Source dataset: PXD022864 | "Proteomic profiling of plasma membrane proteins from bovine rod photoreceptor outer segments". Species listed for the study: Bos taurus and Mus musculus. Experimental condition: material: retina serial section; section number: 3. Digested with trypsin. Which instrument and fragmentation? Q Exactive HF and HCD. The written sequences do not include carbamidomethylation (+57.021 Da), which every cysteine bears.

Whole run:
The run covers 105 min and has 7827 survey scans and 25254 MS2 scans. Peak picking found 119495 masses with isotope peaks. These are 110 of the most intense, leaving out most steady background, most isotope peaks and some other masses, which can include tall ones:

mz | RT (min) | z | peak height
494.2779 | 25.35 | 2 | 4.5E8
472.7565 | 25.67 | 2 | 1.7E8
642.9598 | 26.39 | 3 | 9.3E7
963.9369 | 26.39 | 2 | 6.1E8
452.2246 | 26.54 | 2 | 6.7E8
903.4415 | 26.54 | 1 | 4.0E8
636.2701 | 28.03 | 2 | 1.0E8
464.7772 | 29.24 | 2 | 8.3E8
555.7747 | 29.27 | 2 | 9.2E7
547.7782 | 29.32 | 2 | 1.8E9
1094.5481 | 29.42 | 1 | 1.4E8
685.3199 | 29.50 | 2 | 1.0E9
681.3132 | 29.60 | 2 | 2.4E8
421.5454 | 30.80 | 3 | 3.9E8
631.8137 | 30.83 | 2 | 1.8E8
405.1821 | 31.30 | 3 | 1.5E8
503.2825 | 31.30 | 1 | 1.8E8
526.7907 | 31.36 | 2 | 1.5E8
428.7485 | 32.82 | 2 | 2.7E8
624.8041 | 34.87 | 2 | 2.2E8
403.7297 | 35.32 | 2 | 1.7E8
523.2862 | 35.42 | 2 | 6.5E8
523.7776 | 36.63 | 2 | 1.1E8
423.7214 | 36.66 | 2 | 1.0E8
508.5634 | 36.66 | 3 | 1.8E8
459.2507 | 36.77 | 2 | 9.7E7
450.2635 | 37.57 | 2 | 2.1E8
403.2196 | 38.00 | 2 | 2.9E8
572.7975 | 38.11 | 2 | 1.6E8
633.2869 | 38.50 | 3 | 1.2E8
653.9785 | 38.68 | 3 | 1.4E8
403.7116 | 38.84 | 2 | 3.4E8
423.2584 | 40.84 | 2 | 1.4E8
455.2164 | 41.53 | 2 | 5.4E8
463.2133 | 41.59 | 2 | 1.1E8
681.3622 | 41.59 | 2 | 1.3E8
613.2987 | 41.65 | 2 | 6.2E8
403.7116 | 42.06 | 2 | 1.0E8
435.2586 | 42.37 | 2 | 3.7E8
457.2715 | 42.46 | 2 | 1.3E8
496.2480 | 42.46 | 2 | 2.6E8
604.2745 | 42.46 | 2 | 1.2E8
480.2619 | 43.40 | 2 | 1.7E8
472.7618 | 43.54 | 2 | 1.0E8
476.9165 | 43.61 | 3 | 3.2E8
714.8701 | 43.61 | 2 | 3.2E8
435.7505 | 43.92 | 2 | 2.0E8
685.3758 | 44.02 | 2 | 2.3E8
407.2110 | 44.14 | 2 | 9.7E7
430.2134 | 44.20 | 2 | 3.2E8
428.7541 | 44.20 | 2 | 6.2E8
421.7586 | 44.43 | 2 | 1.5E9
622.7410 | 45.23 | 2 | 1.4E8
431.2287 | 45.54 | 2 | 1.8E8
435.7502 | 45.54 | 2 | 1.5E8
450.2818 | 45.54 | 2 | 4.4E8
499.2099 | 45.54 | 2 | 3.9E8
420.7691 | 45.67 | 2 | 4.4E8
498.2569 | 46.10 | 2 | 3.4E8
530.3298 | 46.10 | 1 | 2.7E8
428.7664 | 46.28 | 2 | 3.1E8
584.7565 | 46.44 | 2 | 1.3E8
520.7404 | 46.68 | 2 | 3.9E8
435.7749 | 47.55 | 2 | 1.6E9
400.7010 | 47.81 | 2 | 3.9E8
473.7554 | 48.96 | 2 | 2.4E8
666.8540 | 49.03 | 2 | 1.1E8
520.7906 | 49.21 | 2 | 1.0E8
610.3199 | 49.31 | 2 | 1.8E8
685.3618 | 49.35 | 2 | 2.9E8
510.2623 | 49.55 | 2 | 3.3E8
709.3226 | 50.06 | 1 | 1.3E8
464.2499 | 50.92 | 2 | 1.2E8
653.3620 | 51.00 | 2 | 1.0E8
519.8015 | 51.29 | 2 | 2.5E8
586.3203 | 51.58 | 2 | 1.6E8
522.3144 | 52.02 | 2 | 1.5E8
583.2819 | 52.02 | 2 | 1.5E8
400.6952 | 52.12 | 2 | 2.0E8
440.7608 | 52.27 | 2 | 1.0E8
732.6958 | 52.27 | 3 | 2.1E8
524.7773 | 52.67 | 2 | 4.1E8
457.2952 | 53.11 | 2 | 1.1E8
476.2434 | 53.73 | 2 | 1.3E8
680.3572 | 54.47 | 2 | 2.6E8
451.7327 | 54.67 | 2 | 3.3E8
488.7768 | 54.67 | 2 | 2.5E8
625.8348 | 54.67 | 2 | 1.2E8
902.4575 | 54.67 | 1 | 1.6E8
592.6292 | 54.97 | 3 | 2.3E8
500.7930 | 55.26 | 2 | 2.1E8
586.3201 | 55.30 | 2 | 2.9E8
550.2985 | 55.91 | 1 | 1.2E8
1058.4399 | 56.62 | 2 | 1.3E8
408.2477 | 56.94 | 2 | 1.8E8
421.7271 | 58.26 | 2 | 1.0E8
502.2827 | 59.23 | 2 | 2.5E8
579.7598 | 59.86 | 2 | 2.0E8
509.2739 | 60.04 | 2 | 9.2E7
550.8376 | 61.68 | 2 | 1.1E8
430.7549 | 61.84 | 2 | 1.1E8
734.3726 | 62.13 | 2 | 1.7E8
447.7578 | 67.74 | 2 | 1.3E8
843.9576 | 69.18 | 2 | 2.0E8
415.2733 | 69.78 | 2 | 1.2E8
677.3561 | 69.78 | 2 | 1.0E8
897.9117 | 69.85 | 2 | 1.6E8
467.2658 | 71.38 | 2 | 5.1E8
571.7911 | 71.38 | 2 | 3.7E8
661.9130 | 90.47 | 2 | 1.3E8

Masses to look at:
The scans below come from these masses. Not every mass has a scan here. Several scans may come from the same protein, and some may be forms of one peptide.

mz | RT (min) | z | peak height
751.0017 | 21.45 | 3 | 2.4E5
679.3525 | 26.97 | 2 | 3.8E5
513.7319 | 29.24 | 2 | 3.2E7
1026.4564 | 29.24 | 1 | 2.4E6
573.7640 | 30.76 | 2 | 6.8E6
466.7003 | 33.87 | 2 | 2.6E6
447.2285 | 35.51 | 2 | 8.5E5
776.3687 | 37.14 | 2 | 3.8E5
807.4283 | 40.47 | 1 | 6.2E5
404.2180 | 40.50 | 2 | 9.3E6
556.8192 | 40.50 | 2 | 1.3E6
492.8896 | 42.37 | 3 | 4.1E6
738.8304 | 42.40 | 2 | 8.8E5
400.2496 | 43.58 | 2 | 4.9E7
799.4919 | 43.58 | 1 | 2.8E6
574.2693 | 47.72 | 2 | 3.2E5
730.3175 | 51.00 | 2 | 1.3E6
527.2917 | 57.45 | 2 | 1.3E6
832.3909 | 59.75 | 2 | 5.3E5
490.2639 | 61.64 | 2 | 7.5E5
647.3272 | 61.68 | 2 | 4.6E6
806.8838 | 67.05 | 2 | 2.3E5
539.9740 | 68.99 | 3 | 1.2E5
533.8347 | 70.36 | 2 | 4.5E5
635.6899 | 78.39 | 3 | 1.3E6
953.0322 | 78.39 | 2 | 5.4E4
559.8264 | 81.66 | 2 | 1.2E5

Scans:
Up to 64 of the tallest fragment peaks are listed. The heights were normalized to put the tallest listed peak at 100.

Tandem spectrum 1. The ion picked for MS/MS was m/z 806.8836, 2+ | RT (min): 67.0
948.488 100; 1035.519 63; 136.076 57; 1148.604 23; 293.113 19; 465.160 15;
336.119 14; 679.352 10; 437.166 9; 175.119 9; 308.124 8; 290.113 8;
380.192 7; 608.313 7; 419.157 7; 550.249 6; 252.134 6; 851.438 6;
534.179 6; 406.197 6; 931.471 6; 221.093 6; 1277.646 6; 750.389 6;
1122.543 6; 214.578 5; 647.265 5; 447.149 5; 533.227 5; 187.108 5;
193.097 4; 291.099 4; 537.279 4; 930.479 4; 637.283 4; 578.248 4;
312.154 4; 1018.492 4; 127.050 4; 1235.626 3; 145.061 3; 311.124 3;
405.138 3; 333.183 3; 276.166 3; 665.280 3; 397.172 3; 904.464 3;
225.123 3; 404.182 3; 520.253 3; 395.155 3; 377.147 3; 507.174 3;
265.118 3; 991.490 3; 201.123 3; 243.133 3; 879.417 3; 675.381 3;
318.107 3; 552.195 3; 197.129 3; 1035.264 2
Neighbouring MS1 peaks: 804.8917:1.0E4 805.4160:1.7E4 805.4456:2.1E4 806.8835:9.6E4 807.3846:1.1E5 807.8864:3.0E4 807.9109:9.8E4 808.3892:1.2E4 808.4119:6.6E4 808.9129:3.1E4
Peptide call: unassigned

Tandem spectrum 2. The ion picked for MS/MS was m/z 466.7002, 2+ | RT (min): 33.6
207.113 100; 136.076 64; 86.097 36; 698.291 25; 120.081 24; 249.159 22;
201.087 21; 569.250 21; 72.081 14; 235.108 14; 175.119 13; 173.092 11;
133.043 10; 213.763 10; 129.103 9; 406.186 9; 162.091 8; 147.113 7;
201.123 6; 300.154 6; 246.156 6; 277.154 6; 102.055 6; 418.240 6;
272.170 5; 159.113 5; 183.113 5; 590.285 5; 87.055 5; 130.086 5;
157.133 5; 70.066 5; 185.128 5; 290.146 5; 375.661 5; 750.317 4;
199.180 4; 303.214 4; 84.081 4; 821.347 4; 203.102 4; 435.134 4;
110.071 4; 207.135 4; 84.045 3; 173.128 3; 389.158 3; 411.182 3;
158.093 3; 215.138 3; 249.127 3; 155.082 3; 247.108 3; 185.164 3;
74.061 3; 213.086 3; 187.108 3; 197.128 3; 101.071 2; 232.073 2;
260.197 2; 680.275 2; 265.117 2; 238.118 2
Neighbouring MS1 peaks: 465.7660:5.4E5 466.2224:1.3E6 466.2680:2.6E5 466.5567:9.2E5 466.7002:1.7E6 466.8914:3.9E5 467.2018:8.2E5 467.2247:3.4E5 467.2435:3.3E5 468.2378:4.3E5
Peptide call: SFEYCAR (0.98)
From: Mitochondrial Rho GTPase 1 (Rhot1, Q8BG51)
Ion assignments:
mz,ion
175.12,y1
246.16,y2
406.19,y3
569.25,y4
698.29,y5
235.11,b2
158.09,y1-NH3
389.16,y3-NH3
207.11,a2
232.07,internal CA
84.05,Imm-E-H2O
102.06,Imm-E
120.08,Imm-F
133.04,Imm-C(cam)
136.08,Imm-Y

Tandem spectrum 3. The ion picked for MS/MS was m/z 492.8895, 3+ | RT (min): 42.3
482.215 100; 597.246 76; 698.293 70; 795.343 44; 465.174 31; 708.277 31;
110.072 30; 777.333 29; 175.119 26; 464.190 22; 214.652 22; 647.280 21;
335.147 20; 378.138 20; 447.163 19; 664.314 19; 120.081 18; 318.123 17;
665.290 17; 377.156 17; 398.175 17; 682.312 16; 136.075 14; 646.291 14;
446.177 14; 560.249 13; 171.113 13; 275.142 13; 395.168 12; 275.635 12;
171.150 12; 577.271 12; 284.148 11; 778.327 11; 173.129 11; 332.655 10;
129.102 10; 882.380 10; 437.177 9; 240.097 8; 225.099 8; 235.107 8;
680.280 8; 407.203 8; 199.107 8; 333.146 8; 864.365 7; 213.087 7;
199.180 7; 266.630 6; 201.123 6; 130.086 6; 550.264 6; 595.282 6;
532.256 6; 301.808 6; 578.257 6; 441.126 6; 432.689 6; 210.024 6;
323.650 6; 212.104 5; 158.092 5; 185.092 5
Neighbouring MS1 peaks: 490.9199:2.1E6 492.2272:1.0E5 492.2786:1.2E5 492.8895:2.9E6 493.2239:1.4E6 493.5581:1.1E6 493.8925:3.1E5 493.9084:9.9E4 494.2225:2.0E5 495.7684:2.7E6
Peptide call: QEHSISPTDFCR (0.99)
From: Mitochondrial Rho GTPase 1 (Rhot1, Q8BG51)
Ion assignments:
mz,ion
175.12,y1
335.15,y2
482.22,y3
597.25,y4
698.29,y5
795.34,y6
398.18,y6++
882.38,y7
395.17,b3
595.28,b5
682.31,b6
158.09,y1-NH3
318.12,y2-NH3
680.28,y5-H2O
777.33,y6-H2O
778.33,y6-NH3
864.37,y7-H2O
432.69,y7-H2O++
240.10,b2-H2O
377.16,b3-H2O
378.14,b3-NH3
464.19,b4-H2O
465.17,b4-NH3
577.27,b5-H2O
578.26,b5-NH3
664.31,b6-H2O
665.29,b6-NH3
332.66,b6-H2O++
333.15,b6-NH3++
171.11,internal PT-CO
173.13,internal SI-CO
185.09,internal SP
199.11,internal PT
201.12,internal SI
225.10,internal HS
110.07,Imm-H
120.08,Imm-F

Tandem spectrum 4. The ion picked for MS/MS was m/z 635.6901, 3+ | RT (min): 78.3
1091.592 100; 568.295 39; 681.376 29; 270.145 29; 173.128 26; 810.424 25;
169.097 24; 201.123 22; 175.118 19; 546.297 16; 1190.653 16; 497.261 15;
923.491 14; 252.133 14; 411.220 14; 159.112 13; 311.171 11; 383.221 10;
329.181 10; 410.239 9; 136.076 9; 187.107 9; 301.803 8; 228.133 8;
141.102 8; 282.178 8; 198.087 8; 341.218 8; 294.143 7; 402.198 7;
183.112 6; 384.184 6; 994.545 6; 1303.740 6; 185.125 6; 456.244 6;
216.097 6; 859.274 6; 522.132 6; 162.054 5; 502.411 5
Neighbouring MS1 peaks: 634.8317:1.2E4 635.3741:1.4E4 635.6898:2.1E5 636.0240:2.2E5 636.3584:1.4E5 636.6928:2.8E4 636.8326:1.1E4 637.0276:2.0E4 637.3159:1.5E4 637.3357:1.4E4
Peptide call: ISSVQSIVPALEIANAHR (0.99)
From: 60 kDa heat shock protein, mitochondrial (Hspd1, P63038)
Ion assignments:
mz,ion
175.12,y1
383.22,y3
497.26,y4
568.30,y5
681.38,y6
810.42,y7
923.49,y8
994.55,y9
1091.59,y10
546.30,y10++
1190.65,y11
1303.74,y12
201.12,b2
183.11,b2-H2O
270.15,b3-H2O
173.13,a2
141.10,internal PA-CO
159.11,internal SV-CO
169.10,internal PA
187.11,internal SV
198.09,internal QS-H2O
216.10,internal QS
228.13,internal VQ
282.18,internal PAL
311.17,internal QSI-H2O
329.18,internal QSI
402.20,internal SSVQ
411.22,internal PALE

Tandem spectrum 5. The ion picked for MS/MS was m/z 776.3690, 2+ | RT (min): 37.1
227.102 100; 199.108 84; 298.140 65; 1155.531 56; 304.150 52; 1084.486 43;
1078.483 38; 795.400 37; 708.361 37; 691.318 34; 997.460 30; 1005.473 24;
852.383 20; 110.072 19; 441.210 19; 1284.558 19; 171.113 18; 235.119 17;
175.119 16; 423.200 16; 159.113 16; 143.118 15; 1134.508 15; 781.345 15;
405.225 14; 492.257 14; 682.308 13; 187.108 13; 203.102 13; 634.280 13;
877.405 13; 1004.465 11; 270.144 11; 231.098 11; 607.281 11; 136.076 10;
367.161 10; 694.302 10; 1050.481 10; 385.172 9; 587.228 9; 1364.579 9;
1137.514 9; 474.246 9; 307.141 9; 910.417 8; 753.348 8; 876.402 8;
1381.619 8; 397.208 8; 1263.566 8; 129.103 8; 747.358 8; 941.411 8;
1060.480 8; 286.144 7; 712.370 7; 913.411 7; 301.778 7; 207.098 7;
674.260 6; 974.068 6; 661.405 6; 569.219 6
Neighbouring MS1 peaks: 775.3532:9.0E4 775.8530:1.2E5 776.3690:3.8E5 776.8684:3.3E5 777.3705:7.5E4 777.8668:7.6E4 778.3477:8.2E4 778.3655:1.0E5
Peptide call: VAPEASSDSPGLHPTS (0.99)
From: Mitochondrial tRNA-specific 2-thiouridylase 1 (Trmu, Q9DAT5)
Ion assignments:
mz,ion
207.10,y2
304.15,y3
441.21,y4
708.36,y7
795.40,y8
910.42,y9
997.46,y10
1084.49,y11
1155.53,y12
1284.56,y13
1381.62,y14
691.32,y14++
171.11,b2
397.21,b4
941.41,b10
286.14,y3-H2O
423.20,y4-H2O
1137.51,y12-H2O
682.31,y14-H2O++
143.12,a2
298.14,internal APE
385.17,internal PEAS
405.23,internal PGLH
587.23,internal PEASSD
110.07,Imm-H

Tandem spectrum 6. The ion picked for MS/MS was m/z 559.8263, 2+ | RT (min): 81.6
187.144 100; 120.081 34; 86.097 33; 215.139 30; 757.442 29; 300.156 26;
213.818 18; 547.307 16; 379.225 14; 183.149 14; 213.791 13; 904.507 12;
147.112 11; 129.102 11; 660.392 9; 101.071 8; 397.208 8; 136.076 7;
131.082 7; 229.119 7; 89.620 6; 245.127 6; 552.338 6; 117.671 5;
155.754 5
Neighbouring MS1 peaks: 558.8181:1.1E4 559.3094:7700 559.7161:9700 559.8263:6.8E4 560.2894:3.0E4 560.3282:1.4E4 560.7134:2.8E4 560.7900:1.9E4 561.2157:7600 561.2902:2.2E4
Peptide call: TIFPLGELTK (0.50); TLFPLGELTK (0.50)
The I/L forms fit the peaks equally well.
From: Mitochondrial tRNA-specific 2-thiouridylase 1 (Trmu, Q9DAT5)
Ion assignments (first sequence):
mz,ion
147.11,y1
547.31,y5
660.39,y6
757.44,y7
379.23,y7++
904.51,y8
215.14,b2
129.10,y1-H2O
187.14,a2
245.13,internal FP
300.16,internal LGE
397.21,internal PLGE
86.10,Imm-L/I
120.08,Imm-F

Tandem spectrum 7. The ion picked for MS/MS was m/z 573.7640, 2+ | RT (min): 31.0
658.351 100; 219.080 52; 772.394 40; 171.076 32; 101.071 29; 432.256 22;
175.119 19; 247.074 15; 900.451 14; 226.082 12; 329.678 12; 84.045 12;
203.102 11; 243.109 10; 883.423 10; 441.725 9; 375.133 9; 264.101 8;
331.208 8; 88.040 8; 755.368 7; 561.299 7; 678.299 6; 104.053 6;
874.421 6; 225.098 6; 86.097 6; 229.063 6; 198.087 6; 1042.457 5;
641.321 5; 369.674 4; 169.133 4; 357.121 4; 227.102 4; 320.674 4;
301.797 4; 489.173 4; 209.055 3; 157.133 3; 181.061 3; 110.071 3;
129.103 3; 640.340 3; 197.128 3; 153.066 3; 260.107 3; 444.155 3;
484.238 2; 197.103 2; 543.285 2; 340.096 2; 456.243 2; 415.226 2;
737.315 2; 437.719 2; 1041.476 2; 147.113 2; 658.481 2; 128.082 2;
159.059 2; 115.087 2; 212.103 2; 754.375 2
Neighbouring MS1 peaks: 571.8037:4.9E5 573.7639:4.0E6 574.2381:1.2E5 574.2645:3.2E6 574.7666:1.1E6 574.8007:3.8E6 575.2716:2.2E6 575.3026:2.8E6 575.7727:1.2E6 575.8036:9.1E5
Peptide call: DMQNPETGVR (0.99)
From: Regulator of G-protein signaling 9 (Rgs9, O54828)
Ion assignments:
mz,ion
175.12,y1
331.21,y3
432.26,y4
561.30,y5
658.35,y6
329.68,y6++
772.39,y7
900.45,y8
247.07,b2
375.13,b3
489.17,b4
415.23,y4-NH3
543.29,y5-H2O
640.34,y6-H2O
641.32,y6-NH3
320.67,y6-H2O++
755.37,y7-NH3
883.42,y8-NH3
441.73,y8-H2O++
229.06,b2-H2O
357.12,b3-H2O
88.04,a1
219.08,a2
212.10,internal NP
227.10,internal PE
243.11,internal QN
260.11,internal MQ
484.24,internal PETGV
84.05,Imm-E-H2O
101.07,Imm-Q
104.05,Imm-M

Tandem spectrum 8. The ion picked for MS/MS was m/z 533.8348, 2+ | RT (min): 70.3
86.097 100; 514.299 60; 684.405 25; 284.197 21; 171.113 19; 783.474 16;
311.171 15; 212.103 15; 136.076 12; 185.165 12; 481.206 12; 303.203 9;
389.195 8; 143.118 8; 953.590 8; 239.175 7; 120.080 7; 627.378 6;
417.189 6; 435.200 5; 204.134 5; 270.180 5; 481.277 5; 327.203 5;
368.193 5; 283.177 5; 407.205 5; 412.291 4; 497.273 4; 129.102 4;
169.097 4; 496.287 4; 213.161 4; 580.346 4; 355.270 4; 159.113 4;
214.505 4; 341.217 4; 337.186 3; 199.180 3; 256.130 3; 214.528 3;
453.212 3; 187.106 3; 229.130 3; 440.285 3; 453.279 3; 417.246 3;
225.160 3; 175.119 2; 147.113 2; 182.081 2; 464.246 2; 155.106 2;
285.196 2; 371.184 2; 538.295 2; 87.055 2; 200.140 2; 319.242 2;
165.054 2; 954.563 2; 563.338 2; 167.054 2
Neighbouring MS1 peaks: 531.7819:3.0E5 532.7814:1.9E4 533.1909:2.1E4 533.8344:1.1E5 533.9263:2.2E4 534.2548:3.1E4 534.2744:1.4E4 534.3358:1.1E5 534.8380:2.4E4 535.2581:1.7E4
Peptide call: IGIVGLPNVGK (0.99)
From: Obg-like ATPase 1 (Ola1, Q9CZ30)
Ion assignments:
mz,ion
147.11,y1
204.13,y2
303.20,y3
417.25,y4
514.30,y5
627.38,y6
684.41,y7
783.47,y8
171.11,b2
284.20,b3
440.29,b5
129.10,y1-H2O
187.11,y2-NH3
497.27,y5-NH3
143.12,a2
412.29,a5
185.17,internal IV-CO
212.10,internal PN
213.16,internal IV
270.18,internal GIV
311.17,internal PNV
327.20,internal GIVG
368.19,internal PNVG
86.10,Imm-L/I
87.06,Imm-N

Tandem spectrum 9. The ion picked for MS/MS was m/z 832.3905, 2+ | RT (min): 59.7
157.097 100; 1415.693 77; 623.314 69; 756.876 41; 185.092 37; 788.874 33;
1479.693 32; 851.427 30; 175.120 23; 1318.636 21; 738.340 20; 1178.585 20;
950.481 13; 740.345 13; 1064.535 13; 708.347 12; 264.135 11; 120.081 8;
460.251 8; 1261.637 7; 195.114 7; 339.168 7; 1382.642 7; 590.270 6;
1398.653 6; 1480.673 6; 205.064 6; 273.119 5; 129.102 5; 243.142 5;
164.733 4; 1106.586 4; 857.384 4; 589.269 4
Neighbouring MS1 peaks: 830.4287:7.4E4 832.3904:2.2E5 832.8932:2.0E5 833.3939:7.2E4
Peptide call: SPPGM[+15.9949]NNVLDYGLDR (0.99)
From: Regulator of G-protein signaling 9 (Rgs9, O54828)
Ion assignments:
mz,ion
175.12,y1
460.25,y4
623.31,y5
738.34,y6
851.43,y7
950.48,y8
1064.54,y9
1178.59,y10
1382.64,y12
1479.69,y13
740.35,y13++
788.87,y14++
185.09,b2
339.17,b4
273.12,y2-NH3
1318.64,y12-CH4SO
1415.69,y13-CH4SO
708.35,y13-CH4SO++
756.88,y14-CH4SO++
264.14,b3-H2O
157.10,a2
195.11,internal PP
205.06,internal GM[+15.9949]

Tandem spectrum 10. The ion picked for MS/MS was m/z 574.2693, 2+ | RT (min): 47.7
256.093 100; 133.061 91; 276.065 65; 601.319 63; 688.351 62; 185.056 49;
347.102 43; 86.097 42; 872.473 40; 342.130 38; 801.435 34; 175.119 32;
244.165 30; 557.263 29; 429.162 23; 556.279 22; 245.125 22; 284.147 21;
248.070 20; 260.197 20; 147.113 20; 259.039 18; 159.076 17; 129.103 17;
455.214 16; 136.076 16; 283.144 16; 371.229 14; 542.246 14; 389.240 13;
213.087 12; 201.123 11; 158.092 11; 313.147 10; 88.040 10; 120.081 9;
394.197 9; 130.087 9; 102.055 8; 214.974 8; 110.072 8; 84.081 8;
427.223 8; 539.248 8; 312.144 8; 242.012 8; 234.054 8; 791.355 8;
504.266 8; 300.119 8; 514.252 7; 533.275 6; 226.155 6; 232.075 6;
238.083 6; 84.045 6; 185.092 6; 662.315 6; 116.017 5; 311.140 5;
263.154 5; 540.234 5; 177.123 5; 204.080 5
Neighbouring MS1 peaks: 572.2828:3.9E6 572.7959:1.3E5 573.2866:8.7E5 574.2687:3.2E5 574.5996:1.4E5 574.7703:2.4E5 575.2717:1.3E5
Peptide call: DCALSPDELK (0.99)
From: Mitochondrial Rho GTPase 1 (Rhot1, Q8BG51)
Ion assignments:
mz,ion
147.11,y1
260.20,y2
389.24,y3
504.27,y4
601.32,y5
688.35,y6
801.44,y7
872.47,y8
276.07,b2
347.10,b3
129.10,y1-H2O
130.09,y1-NH3
371.23,y3-H2O
88.04,a1
248.07,a2
300.12,internal SPD
342.13,internal PDE
429.16,internal SPDE
455.21,internal PDEL
84.05,Imm-E-H2O
84.08,Imm-K-NH3
86.10,Imm-L/I
102.06,Imm-E

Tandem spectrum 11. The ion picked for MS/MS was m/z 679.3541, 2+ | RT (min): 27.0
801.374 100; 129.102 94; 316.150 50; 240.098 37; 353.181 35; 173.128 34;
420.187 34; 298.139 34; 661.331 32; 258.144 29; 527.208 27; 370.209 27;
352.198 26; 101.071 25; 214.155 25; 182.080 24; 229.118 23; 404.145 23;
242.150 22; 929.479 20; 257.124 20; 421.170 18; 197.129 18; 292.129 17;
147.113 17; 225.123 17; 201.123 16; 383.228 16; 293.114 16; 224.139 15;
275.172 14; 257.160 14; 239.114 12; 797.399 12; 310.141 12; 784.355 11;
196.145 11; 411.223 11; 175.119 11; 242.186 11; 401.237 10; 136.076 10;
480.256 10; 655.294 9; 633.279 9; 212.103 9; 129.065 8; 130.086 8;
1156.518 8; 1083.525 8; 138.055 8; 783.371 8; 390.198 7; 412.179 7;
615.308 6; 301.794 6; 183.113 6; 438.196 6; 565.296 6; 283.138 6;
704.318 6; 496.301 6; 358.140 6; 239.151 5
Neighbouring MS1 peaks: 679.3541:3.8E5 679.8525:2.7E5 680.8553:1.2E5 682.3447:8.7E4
Peptide call: LDSLKPANEDQK (0.99)
From: 60 kDa heat shock protein, mitochondrial (Hspd1, P63038)
Ion assignments:
mz,ion
147.11,y1
275.17,y2
390.20,y3
633.28,y5
704.32,y6
801.37,y7
929.48,y8
565.30,y10++
229.12,b2
316.15,b3
1083.53,b10
129.10,y1-H2O
130.09,y1-NH3
257.16,y2-H2O
258.14,y2-NH3
783.37,y7-H2O
784.36,y7-NH3
298.14,b3-H2O
411.22,b4-H2O
201.12,a2
283.14,internal PAN
412.18,internal PANE
527.21,internal PANED
101.07,Imm-Q

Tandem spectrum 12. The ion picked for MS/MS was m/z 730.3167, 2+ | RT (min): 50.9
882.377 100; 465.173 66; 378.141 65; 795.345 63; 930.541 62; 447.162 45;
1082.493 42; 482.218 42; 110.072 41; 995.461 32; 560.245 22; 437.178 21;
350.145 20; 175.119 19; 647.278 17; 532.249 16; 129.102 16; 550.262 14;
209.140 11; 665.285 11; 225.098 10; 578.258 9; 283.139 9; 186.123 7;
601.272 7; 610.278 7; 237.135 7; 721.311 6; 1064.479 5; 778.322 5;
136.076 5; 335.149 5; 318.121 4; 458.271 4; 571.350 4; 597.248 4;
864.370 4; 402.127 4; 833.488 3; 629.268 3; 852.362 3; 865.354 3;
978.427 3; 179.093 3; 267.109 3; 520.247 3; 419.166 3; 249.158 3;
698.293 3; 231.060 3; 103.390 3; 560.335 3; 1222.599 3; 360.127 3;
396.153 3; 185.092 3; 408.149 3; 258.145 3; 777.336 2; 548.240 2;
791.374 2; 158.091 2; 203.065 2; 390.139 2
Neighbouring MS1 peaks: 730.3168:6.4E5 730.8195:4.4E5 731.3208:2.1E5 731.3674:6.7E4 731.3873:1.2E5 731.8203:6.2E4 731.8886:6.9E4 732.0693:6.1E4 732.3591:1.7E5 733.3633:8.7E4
Compared with scan 3, this peptide measures about 17.03 Da lighter. The peaks in common include that scan's y1, y2, y3, y4, y5, y6 and y7. Moved by the same mass: scan 3's b3 to 378.14, b5 to 578.26, b6 to 665.29.
Peptide call: [-17.0265]-QEHSISPTDFCR (0.99)
From: Mitochondrial Rho GTPase 1 (Rhot1, Q8BG51)
Ion assignments:
mz,ion
175.12,y1
335.15,y2
482.22,y3
597.25,y4
698.29,y5
795.35,y6
882.38,y7
995.46,y8
1082.49,y9
610.28,y10++
378.14,b3
465.17,b4
578.26,b5
665.29,b6
158.09,y1-NH3
318.12,y2-NH3
777.34,y6-H2O
778.32,y6-NH3
864.37,y7-H2O
865.35,y7-NH3
1064.48,y9-H2O
601.27,y10-H2O++
360.13,b3-H2O
447.16,b4-H2O
560.25,b5-H2O
647.28,b6-H2O
350.15,a3
437.18,a4
550.26,a5
721.31,parent-H2O++
185.09,internal SP
225.10,internal HS
267.11,internal EH
110.07,Imm-H
Probably co-isolated: DDNGKPYVLPSVR, 2+, precursor 730.38. Ions: b2 231.06, b4 402.13, y4 458.27, y7 833.49, y8 930.54

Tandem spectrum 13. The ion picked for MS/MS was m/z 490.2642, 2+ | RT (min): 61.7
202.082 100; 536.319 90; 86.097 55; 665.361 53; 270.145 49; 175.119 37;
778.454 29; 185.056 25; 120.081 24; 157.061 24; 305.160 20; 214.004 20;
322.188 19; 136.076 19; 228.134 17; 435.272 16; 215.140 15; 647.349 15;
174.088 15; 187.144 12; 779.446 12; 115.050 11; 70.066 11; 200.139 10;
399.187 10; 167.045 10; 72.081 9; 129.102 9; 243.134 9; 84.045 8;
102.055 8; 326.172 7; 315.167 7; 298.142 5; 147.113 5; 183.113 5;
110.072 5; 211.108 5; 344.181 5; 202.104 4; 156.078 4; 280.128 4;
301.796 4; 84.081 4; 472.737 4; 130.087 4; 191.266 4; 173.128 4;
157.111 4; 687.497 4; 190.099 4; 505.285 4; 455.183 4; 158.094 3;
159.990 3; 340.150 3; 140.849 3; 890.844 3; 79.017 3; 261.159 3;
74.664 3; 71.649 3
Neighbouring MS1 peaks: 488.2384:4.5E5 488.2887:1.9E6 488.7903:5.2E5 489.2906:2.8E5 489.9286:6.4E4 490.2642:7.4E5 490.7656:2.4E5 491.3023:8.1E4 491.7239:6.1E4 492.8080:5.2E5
Peptide call: SNLETIFR (0.99)
From: Serine/threonine-protein phosphatase with EF-hands 2 (Ppef2, O35385)
Ion assignments:
mz,ion
175.12,y1
322.19,y2
435.27,y3
536.32,y4
665.36,y5
778.45,y6
202.08,b2
315.17,b3
158.09,y1-NH3
305.16,y2-NH3
647.35,y5-H2O
185.06,b2-NH3
298.14,b3-NH3
174.09,a2
187.14,internal TI-CO
200.14,internal NL-CO
215.14,internal TI
228.13,internal NL
243.13,internal LE
261.16,internal IF
326.17,internal LET-H2O
344.18,internal LET
84.05,Imm-E-H2O
86.10,Imm-L/I
102.06,Imm-E
120.08,Imm-F

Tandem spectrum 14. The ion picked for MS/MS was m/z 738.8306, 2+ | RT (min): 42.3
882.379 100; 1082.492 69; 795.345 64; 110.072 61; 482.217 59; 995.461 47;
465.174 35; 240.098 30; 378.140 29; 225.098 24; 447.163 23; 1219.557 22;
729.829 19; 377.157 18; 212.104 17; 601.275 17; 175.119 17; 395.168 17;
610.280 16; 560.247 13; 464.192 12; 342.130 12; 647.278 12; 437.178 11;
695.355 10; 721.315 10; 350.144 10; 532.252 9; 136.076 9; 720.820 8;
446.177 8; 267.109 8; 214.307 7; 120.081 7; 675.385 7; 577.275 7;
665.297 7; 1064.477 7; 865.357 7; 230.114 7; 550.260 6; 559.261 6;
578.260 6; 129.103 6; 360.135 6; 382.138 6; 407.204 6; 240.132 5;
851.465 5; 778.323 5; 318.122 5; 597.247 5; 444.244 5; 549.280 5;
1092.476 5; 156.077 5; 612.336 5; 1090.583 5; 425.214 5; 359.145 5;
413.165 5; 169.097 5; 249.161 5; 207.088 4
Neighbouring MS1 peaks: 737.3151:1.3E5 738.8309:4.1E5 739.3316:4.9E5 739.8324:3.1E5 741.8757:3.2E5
Same neutral mass as scan 3, in a different charge state and at about the same time. Recurring here: scan 3's b3, y1, y3, y4, y6 and y7.
Peptide call: QEHSISPTDFCR (0.99)
From: Mitochondrial Rho GTPase 1 (Rhot1, Q8BG51)
Ion assignments:
mz,ion
175.12,y1
482.22,y3
597.25,y4
795.35,y6
882.38,y7
1082.49,y9
1219.56,y10
610.28,y10++
395.17,b3
318.12,y2-NH3
778.32,y6-NH3
865.36,y7-NH3
1064.48,y9-H2O
601.28,y10-H2O++
240.10,b2-H2O
377.16,b3-H2O
378.14,b3-NH3
464.19,b4-H2O
465.17,b4-NH3
577.28,b5-H2O
578.26,b5-NH3
665.30,b6-NH3
230.11,a2
729.83,parent-H2O++
207.09,internal HS-H2O
225.10,internal HS
267.11,internal EH
425.21,internal HSIS
110.07,Imm-H
120.08,Imm-F

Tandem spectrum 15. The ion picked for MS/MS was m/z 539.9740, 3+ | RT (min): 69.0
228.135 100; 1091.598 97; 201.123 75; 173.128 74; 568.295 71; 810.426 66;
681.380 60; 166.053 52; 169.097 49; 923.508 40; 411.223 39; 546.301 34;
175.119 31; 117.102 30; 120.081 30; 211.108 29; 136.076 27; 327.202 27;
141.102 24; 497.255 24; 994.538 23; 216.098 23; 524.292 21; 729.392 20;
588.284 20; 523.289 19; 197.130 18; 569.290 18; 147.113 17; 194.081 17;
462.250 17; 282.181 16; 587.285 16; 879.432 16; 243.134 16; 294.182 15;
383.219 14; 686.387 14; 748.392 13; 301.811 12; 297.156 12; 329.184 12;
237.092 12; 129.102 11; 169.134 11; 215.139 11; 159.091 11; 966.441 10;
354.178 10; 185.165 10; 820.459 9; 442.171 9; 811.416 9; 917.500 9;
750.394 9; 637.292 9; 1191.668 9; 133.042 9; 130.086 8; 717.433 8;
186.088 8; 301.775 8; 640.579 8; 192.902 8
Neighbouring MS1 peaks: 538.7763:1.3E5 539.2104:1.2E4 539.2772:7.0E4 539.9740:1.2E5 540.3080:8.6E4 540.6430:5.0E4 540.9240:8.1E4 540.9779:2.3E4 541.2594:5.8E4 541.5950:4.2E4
Compared with scan 4, the neutral mass is about 287.15 Da lighter. Shared peaks include scan 4's y4, y5, y6, y7, y8, y9, y10 and y10++.
Peptide call: VQSIVPALEIANAHR (0.99)
From: 60 kDa heat shock protein, mitochondrial (Hspd1, P63038)
Ion assignments:
mz,ion
175.12,y1
383.22,y3
497.26,y4
568.30,y5
681.38,y6
810.43,y7
923.51,y8
994.54,y9
1091.60,y10
546.30,y10++
228.14,b2
211.11,b2-NH3
297.16,b3-H2O
411.22,b4-NH3
141.10,internal PA-CO
169.10,internal PA
169.13,internal VP-CO
173.13,internal SI-CO
186.09,internal AN
197.13,internal VP
201.12,internal SI
215.14,internal LE-CO
216.10,internal QS
243.13,internal LE
282.18,internal PAL
329.18,internal QSI

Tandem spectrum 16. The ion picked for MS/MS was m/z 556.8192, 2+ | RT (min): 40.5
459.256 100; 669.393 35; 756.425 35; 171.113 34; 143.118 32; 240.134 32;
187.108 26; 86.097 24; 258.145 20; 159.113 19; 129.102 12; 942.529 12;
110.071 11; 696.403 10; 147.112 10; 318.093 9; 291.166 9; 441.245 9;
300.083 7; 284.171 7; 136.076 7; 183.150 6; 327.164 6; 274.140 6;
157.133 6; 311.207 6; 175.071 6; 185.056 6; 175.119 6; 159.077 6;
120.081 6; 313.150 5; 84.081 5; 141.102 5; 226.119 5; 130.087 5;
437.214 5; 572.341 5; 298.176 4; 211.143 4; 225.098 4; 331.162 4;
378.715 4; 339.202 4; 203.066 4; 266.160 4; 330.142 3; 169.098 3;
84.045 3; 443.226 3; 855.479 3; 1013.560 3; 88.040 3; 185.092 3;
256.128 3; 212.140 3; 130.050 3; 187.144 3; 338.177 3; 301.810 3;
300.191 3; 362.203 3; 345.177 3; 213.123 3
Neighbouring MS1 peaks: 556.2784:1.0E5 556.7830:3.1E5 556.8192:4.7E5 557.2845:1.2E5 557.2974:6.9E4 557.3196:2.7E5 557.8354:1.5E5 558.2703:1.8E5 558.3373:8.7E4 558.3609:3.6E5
Peptide call: VASVSPIPAGSK (0.99)
From: Cytoplasmic dynein 1 light intermediate chain 1 (Dync1li1, Q8R1Q8)
Ion assignments:
mz,ion
147.11,y1
291.17,y3
362.20,y4
459.26,y5
572.34,y6
669.39,y7
756.43,y8
378.72,y8++
942.53,y10
1013.56,y11
171.11,b2
258.15,b3
129.10,y1-H2O
130.09,y1-NH3
274.14,y3-NH3
345.18,y4-NH3
441.25,y5-H2O
240.13,b3-H2O
339.20,b4-H2O
143.12,a2
141.10,internal PA-CO
159.08,internal AS
159.11,internal SV-CO
169.10,internal PA
183.15,internal PI-CO
185.09,internal SP
187.11,internal SV
211.14,internal PI
226.12,internal PAG
298.18,internal SPI
313.15,internal PAGS
84.08,Imm-K-NH3
86.10,Imm-L/I

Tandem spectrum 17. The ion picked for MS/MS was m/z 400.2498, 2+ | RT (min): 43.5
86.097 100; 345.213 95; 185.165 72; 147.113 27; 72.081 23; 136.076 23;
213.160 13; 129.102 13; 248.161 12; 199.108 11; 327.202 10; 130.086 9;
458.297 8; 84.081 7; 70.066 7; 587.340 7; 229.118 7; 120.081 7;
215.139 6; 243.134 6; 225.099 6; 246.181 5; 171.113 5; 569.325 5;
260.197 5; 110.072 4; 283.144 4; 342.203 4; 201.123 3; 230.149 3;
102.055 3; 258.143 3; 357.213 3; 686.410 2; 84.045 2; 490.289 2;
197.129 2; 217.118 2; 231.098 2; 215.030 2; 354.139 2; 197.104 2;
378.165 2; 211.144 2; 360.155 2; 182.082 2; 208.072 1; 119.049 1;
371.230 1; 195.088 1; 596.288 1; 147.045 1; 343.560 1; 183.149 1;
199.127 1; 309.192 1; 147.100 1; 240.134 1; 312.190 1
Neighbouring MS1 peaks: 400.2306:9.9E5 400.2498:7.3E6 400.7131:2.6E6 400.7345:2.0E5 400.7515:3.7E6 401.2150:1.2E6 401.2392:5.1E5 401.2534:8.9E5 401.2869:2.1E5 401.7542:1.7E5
Peptide call: LVEIPTK (0.99)
From: Regulator of G-protein signaling 9 (Rgs9, O54828)
Ion assignments:
mz,ion
147.11,y1
248.16,y2
345.21,y3
458.30,y4
587.34,y5
686.41,y6
213.16,b2
342.20,b3
129.10,y1-H2O
130.09,y1-NH3
230.15,y2-H2O
327.20,y3-H2O
569.33,y5-H2O
185.17,a2
171.11,internal PT-CO
183.15,internal IP-CO
199.11,internal PT
201.12,internal VE-CO
211.14,internal IP
215.14,internal EI-CO
229.12,internal VE
243.13,internal EI
312.19,internal IPT
70.07,Imm-P
72.08,Imm-V
84.05,Imm-E-H2O
84.08,Imm-K-NH3
86.10,Imm-L/I
102.06,Imm-E

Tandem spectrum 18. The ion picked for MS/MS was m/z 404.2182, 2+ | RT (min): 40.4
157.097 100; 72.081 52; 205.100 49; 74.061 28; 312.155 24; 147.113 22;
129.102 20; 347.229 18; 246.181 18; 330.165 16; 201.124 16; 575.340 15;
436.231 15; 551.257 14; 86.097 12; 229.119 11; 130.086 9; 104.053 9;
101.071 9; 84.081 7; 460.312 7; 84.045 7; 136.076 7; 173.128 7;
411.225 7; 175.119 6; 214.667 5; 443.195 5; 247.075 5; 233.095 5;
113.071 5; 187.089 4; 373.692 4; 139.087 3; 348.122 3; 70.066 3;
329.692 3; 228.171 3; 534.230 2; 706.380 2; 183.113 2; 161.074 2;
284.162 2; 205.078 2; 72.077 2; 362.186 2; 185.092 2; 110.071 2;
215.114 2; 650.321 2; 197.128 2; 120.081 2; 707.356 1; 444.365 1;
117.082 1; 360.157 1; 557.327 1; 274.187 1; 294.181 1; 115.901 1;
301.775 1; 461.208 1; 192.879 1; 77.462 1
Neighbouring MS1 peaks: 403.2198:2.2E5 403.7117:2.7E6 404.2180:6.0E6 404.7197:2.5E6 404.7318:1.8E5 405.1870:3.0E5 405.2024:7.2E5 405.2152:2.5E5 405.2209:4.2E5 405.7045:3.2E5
Peptide call: TMDITVK (0.99)
From: Regulator of G-protein signaling 9 (Rgs9, O54828)
Ion assignments:
mz,ion
147.11,y1
246.18,y2
347.23,y3
460.31,y4
575.34,y5
706.38,y6
233.10,b2
348.12,b3
461.21,b4
129.10,y1-H2O
130.09,y1-NH3
228.17,y2-H2O
557.33,y5-H2O
443.20,b4-H2O
74.06,a1
205.10,a2
173.13,internal TV-CO
183.11,internal TV-H2O
201.12,internal TV
229.12,internal DI
247.08,internal MD
312.16,internal DIT-H2O
330.17,internal DIT
360.16,internal MDI
72.08,Imm-V
84.08,Imm-K-NH3
86.10,Imm-L/I
104.05,Imm-M

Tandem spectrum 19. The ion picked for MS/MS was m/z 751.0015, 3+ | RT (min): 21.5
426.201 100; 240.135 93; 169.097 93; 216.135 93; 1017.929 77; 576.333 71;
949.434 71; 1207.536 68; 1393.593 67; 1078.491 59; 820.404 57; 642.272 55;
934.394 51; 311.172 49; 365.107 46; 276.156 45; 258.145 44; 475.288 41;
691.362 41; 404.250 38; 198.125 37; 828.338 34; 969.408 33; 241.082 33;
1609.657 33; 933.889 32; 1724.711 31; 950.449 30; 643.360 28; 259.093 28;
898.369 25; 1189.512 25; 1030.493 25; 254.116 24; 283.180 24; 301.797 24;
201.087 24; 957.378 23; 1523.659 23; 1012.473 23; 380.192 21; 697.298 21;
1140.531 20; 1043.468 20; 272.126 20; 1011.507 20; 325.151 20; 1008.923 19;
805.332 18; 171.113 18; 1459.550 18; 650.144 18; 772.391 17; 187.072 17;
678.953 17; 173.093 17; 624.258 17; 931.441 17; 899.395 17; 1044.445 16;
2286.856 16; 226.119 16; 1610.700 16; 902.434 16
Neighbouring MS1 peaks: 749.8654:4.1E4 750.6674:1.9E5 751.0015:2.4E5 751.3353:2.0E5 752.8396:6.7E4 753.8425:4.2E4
Peptide call: SKPAAADSEGEEEEEDTAKEK isolated at M+1 (0.99)
From: ATP-binding cassette sub-family F member 1 (Abcf1, Q6P542)
Ion assignments:
mz,ion
276.16,y2
404.25,y3
475.29,y4
576.33,y5
691.36,y6
820.40,y7
949.43,y8
1078.49,y9
1207.54,y10
1393.59,y12
697.30,y12++
1609.66,y14
805.33,y14++
1724.71,y15
898.37,y16++
933.89,y17++
969.41,y18++
1017.93,y19++
678.95,y19+++
216.14,b2
1043.47,b11
258.15,y2-H2O
931.44,y8-H2O
1189.51,y10-H2O
1008.92,y19-H2O++
198.13,b2-H2O
642.27,b13-H2O++
169.10,internal PA
173.09,internal TA
187.07,internal AD
240.14,internal PAA
241.08,internal EE-H2O
259.09,internal EE
311.17,internal PAAA
426.20,internal PAAAD
934.39,y17++ iso1

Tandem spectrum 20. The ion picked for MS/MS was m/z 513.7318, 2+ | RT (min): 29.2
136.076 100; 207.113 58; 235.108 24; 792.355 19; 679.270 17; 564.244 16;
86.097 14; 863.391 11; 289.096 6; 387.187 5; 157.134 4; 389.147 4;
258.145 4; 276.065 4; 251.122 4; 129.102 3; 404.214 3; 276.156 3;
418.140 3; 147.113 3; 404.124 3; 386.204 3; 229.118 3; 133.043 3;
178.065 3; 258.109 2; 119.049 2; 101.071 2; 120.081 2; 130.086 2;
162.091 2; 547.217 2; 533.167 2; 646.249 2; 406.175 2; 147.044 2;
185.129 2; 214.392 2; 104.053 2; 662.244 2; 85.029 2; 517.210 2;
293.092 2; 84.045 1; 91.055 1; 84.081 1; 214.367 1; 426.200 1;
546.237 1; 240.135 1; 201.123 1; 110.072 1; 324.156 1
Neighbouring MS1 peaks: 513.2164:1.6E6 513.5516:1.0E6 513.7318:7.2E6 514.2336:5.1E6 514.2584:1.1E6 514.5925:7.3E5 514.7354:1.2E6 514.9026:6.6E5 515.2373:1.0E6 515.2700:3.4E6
Peptide call: YALDCQEK (0.99)
From: Regulator of G-protein signaling 9 (Rgs9, O54828)
Ion assignments:
mz,ion
147.11,y1
276.16,y2
404.21,y3
564.24,y4
679.27,y5
792.36,y6
863.39,y7
235.11,b2
129.10,y1-H2O
130.09,y1-NH3
258.15,y2-H2O
386.20,y3-H2O
387.19,y3-NH3
546.24,y4-H2O
547.22,y4-NH3
662.24,y5-NH3
207.11,a2
157.13,internal AL-CO
185.13,internal AL
201.12,internal LD-CO
229.12,internal LD
258.11,internal QE
276.07,internal DC
289.10,internal CQ
389.15,internal LDC
404.12,internal DCQ
418.14,internal CQE
517.21,internal LDCQ
533.17,internal DCQE
84.05,Imm-E-H2O
84.08,Imm-K-NH3
86.10,Imm-L/I
101.07,Imm-Q
133.04,Imm-C(cam)
136.08,Imm-Y

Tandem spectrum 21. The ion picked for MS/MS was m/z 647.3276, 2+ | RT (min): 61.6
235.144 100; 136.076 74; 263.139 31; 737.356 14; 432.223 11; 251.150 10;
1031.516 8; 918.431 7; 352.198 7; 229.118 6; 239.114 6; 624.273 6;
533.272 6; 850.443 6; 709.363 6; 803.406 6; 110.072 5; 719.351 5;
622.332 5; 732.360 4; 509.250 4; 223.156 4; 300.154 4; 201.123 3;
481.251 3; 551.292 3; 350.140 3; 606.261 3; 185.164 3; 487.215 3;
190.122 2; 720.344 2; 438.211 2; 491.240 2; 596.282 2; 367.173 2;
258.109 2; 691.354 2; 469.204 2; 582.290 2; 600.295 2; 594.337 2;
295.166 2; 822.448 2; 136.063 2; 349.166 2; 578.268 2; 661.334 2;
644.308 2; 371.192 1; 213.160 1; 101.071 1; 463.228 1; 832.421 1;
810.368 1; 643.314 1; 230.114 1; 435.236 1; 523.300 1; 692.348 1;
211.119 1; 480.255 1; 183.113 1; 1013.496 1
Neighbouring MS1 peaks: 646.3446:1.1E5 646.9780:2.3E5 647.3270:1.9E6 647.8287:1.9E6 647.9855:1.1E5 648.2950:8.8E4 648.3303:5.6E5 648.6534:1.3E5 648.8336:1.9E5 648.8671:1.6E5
Peptide call: YVLDAAQTHIY (0.99)
From: Regulator of G-protein signaling 9 (Rgs9, O54828)
Ion assignments:
mz,ion
295.17,y2
432.22,y3
533.27,y4
661.33,y5
732.36,y6
803.41,y7
918.43,y8
1031.52,y9
263.14,b2
643.31,y5-H2O
644.31,y5-NH3
1013.50,y9-H2O
235.14,a2
185.16,internal VL-CO
201.12,internal LD-CO
211.12,internal TH-CO
213.16,internal VL
223.16,internal HI-CO
229.12,internal LD
230.11,internal QT
239.11,internal TH
251.15,internal HI
258.11,internal DAA
300.15,internal LDA
352.20,internal THI
367.17,internal QTH
371.19,internal LDAA
438.21,internal AQTH
480.26,internal QTHI
101.07,Imm-Q
110.07,Imm-H
136.08,Imm-Y

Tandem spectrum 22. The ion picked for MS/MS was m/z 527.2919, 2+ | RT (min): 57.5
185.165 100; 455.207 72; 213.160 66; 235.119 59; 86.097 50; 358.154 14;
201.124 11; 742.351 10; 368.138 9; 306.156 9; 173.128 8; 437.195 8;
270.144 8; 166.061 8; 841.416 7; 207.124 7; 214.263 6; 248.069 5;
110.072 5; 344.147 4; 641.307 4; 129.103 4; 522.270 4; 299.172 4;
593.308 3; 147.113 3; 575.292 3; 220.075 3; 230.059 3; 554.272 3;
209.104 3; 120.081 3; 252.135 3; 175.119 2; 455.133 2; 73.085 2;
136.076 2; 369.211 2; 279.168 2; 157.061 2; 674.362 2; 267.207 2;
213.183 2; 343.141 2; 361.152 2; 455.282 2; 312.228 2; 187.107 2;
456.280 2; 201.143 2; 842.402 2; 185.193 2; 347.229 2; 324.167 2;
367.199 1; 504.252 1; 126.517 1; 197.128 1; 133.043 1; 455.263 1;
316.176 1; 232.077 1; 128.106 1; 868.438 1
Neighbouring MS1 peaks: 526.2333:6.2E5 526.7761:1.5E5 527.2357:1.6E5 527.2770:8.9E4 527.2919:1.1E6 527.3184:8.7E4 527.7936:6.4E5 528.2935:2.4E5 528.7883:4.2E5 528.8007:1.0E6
Peptide call: VLVTSVPHAM (0.99)
From: Regulator of G-protein signaling 9 (Rgs9, O54828)
Ion assignments:
mz,ion
358.15,y3
455.21,y4
554.27,y5
641.31,y6
742.35,y7
841.42,y8
213.16,b2
312.23,b3
437.20,y4-H2O
185.17,a2
173.13,internal VT-CO
187.11,internal SV
197.13,internal VP
201.12,internal VT
207.12,internal PH-CO
209.10,internal HA
235.12,internal PH
306.16,internal PHA
86.10,Imm-L/I
110.07,Imm-H

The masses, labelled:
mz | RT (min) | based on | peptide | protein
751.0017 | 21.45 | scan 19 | SKPAAADSEGEEEEEDTAKEK isolated at M+1 | Abcf1
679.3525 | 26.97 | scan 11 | LDSLKPANEDQK | Hspd1
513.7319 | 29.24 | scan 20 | YALDCQEK | Rgs9
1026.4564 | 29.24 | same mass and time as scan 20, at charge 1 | YALDCQEK | Rgs9
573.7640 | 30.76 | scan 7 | DMQNPETGVR | Rgs9
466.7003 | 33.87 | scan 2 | SFEYCAR | Rhot1
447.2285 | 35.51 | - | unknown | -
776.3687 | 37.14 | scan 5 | VAPEASSDSPGLHPTS | Trmu
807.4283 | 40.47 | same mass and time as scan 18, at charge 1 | TMDITVK | Rgs9
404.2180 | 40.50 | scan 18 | TMDITVK | Rgs9
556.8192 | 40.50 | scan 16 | VASVSPIPAGSK | Dync1li1
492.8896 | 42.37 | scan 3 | QEHSISPTDFCR | Rhot1
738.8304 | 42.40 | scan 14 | QEHSISPTDFCR | Rhot1
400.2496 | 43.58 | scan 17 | LVEIPTK | Rgs9
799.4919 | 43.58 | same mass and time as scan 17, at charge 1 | LVEIPTK | Rgs9
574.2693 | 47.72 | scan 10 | DCALSPDELK | Rhot1
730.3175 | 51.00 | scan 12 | [-17.0265]-QEHSISPTDFCR | Rhot1
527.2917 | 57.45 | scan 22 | VLVTSVPHAM | Rgs9
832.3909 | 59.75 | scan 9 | SPPGM[+15.9949]NNVLDYGLDR | Rgs9
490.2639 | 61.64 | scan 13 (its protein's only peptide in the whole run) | SNLETIFR | Ppef2 (rests on one peptide)
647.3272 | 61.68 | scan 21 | YVLDAAQTHIY | Rgs9
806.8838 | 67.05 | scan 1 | unknown | -
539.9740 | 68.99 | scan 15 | VQSIVPALEIANAHR | Hspd1
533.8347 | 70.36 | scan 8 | IGIVGLPNVGK | Ola1
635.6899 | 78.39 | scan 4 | ISSVQSIVPALEIANAHR | Hspd1
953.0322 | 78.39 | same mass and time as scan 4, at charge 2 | ISSVQSIVPALEIANAHR | Hspd1
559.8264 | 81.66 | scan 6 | TIFPLGELTK (I or L uncertain) | Trmu

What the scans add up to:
- Scans 2, 3, 10, 12 and 14: 3 peptides of Mitochondrial Rho GTPase 1 (Rhot1, Q8BG51). These scans cover residues 334-343, 516-522 and 549-560 of its 631 residues.
- Scans 4, 11 and 15: 3 peptides of 60 kDa heat shock protein, mitochondrial (Hspd1, P63038). These scans cover residues 251-268 and 451-462 of its 573 residues.
- Scans 5 and 6: 2 peptides of Mitochondrial tRNA-specific 2-thiouridylase 1 (Trmu, Q9DAT5). These scans cover residues 188-197 and 402-417 of its 417 residues.
- Scans 7, 9, 17, 18, 20, 21 and 22: 7 peptides of Regulator of G-protein signaling 9 (Rgs9, O54828). These scans cover residues 26-35, 41-50, 178-185, 193-207, 284-290, 369-375 and 383-393 of its 675 residues.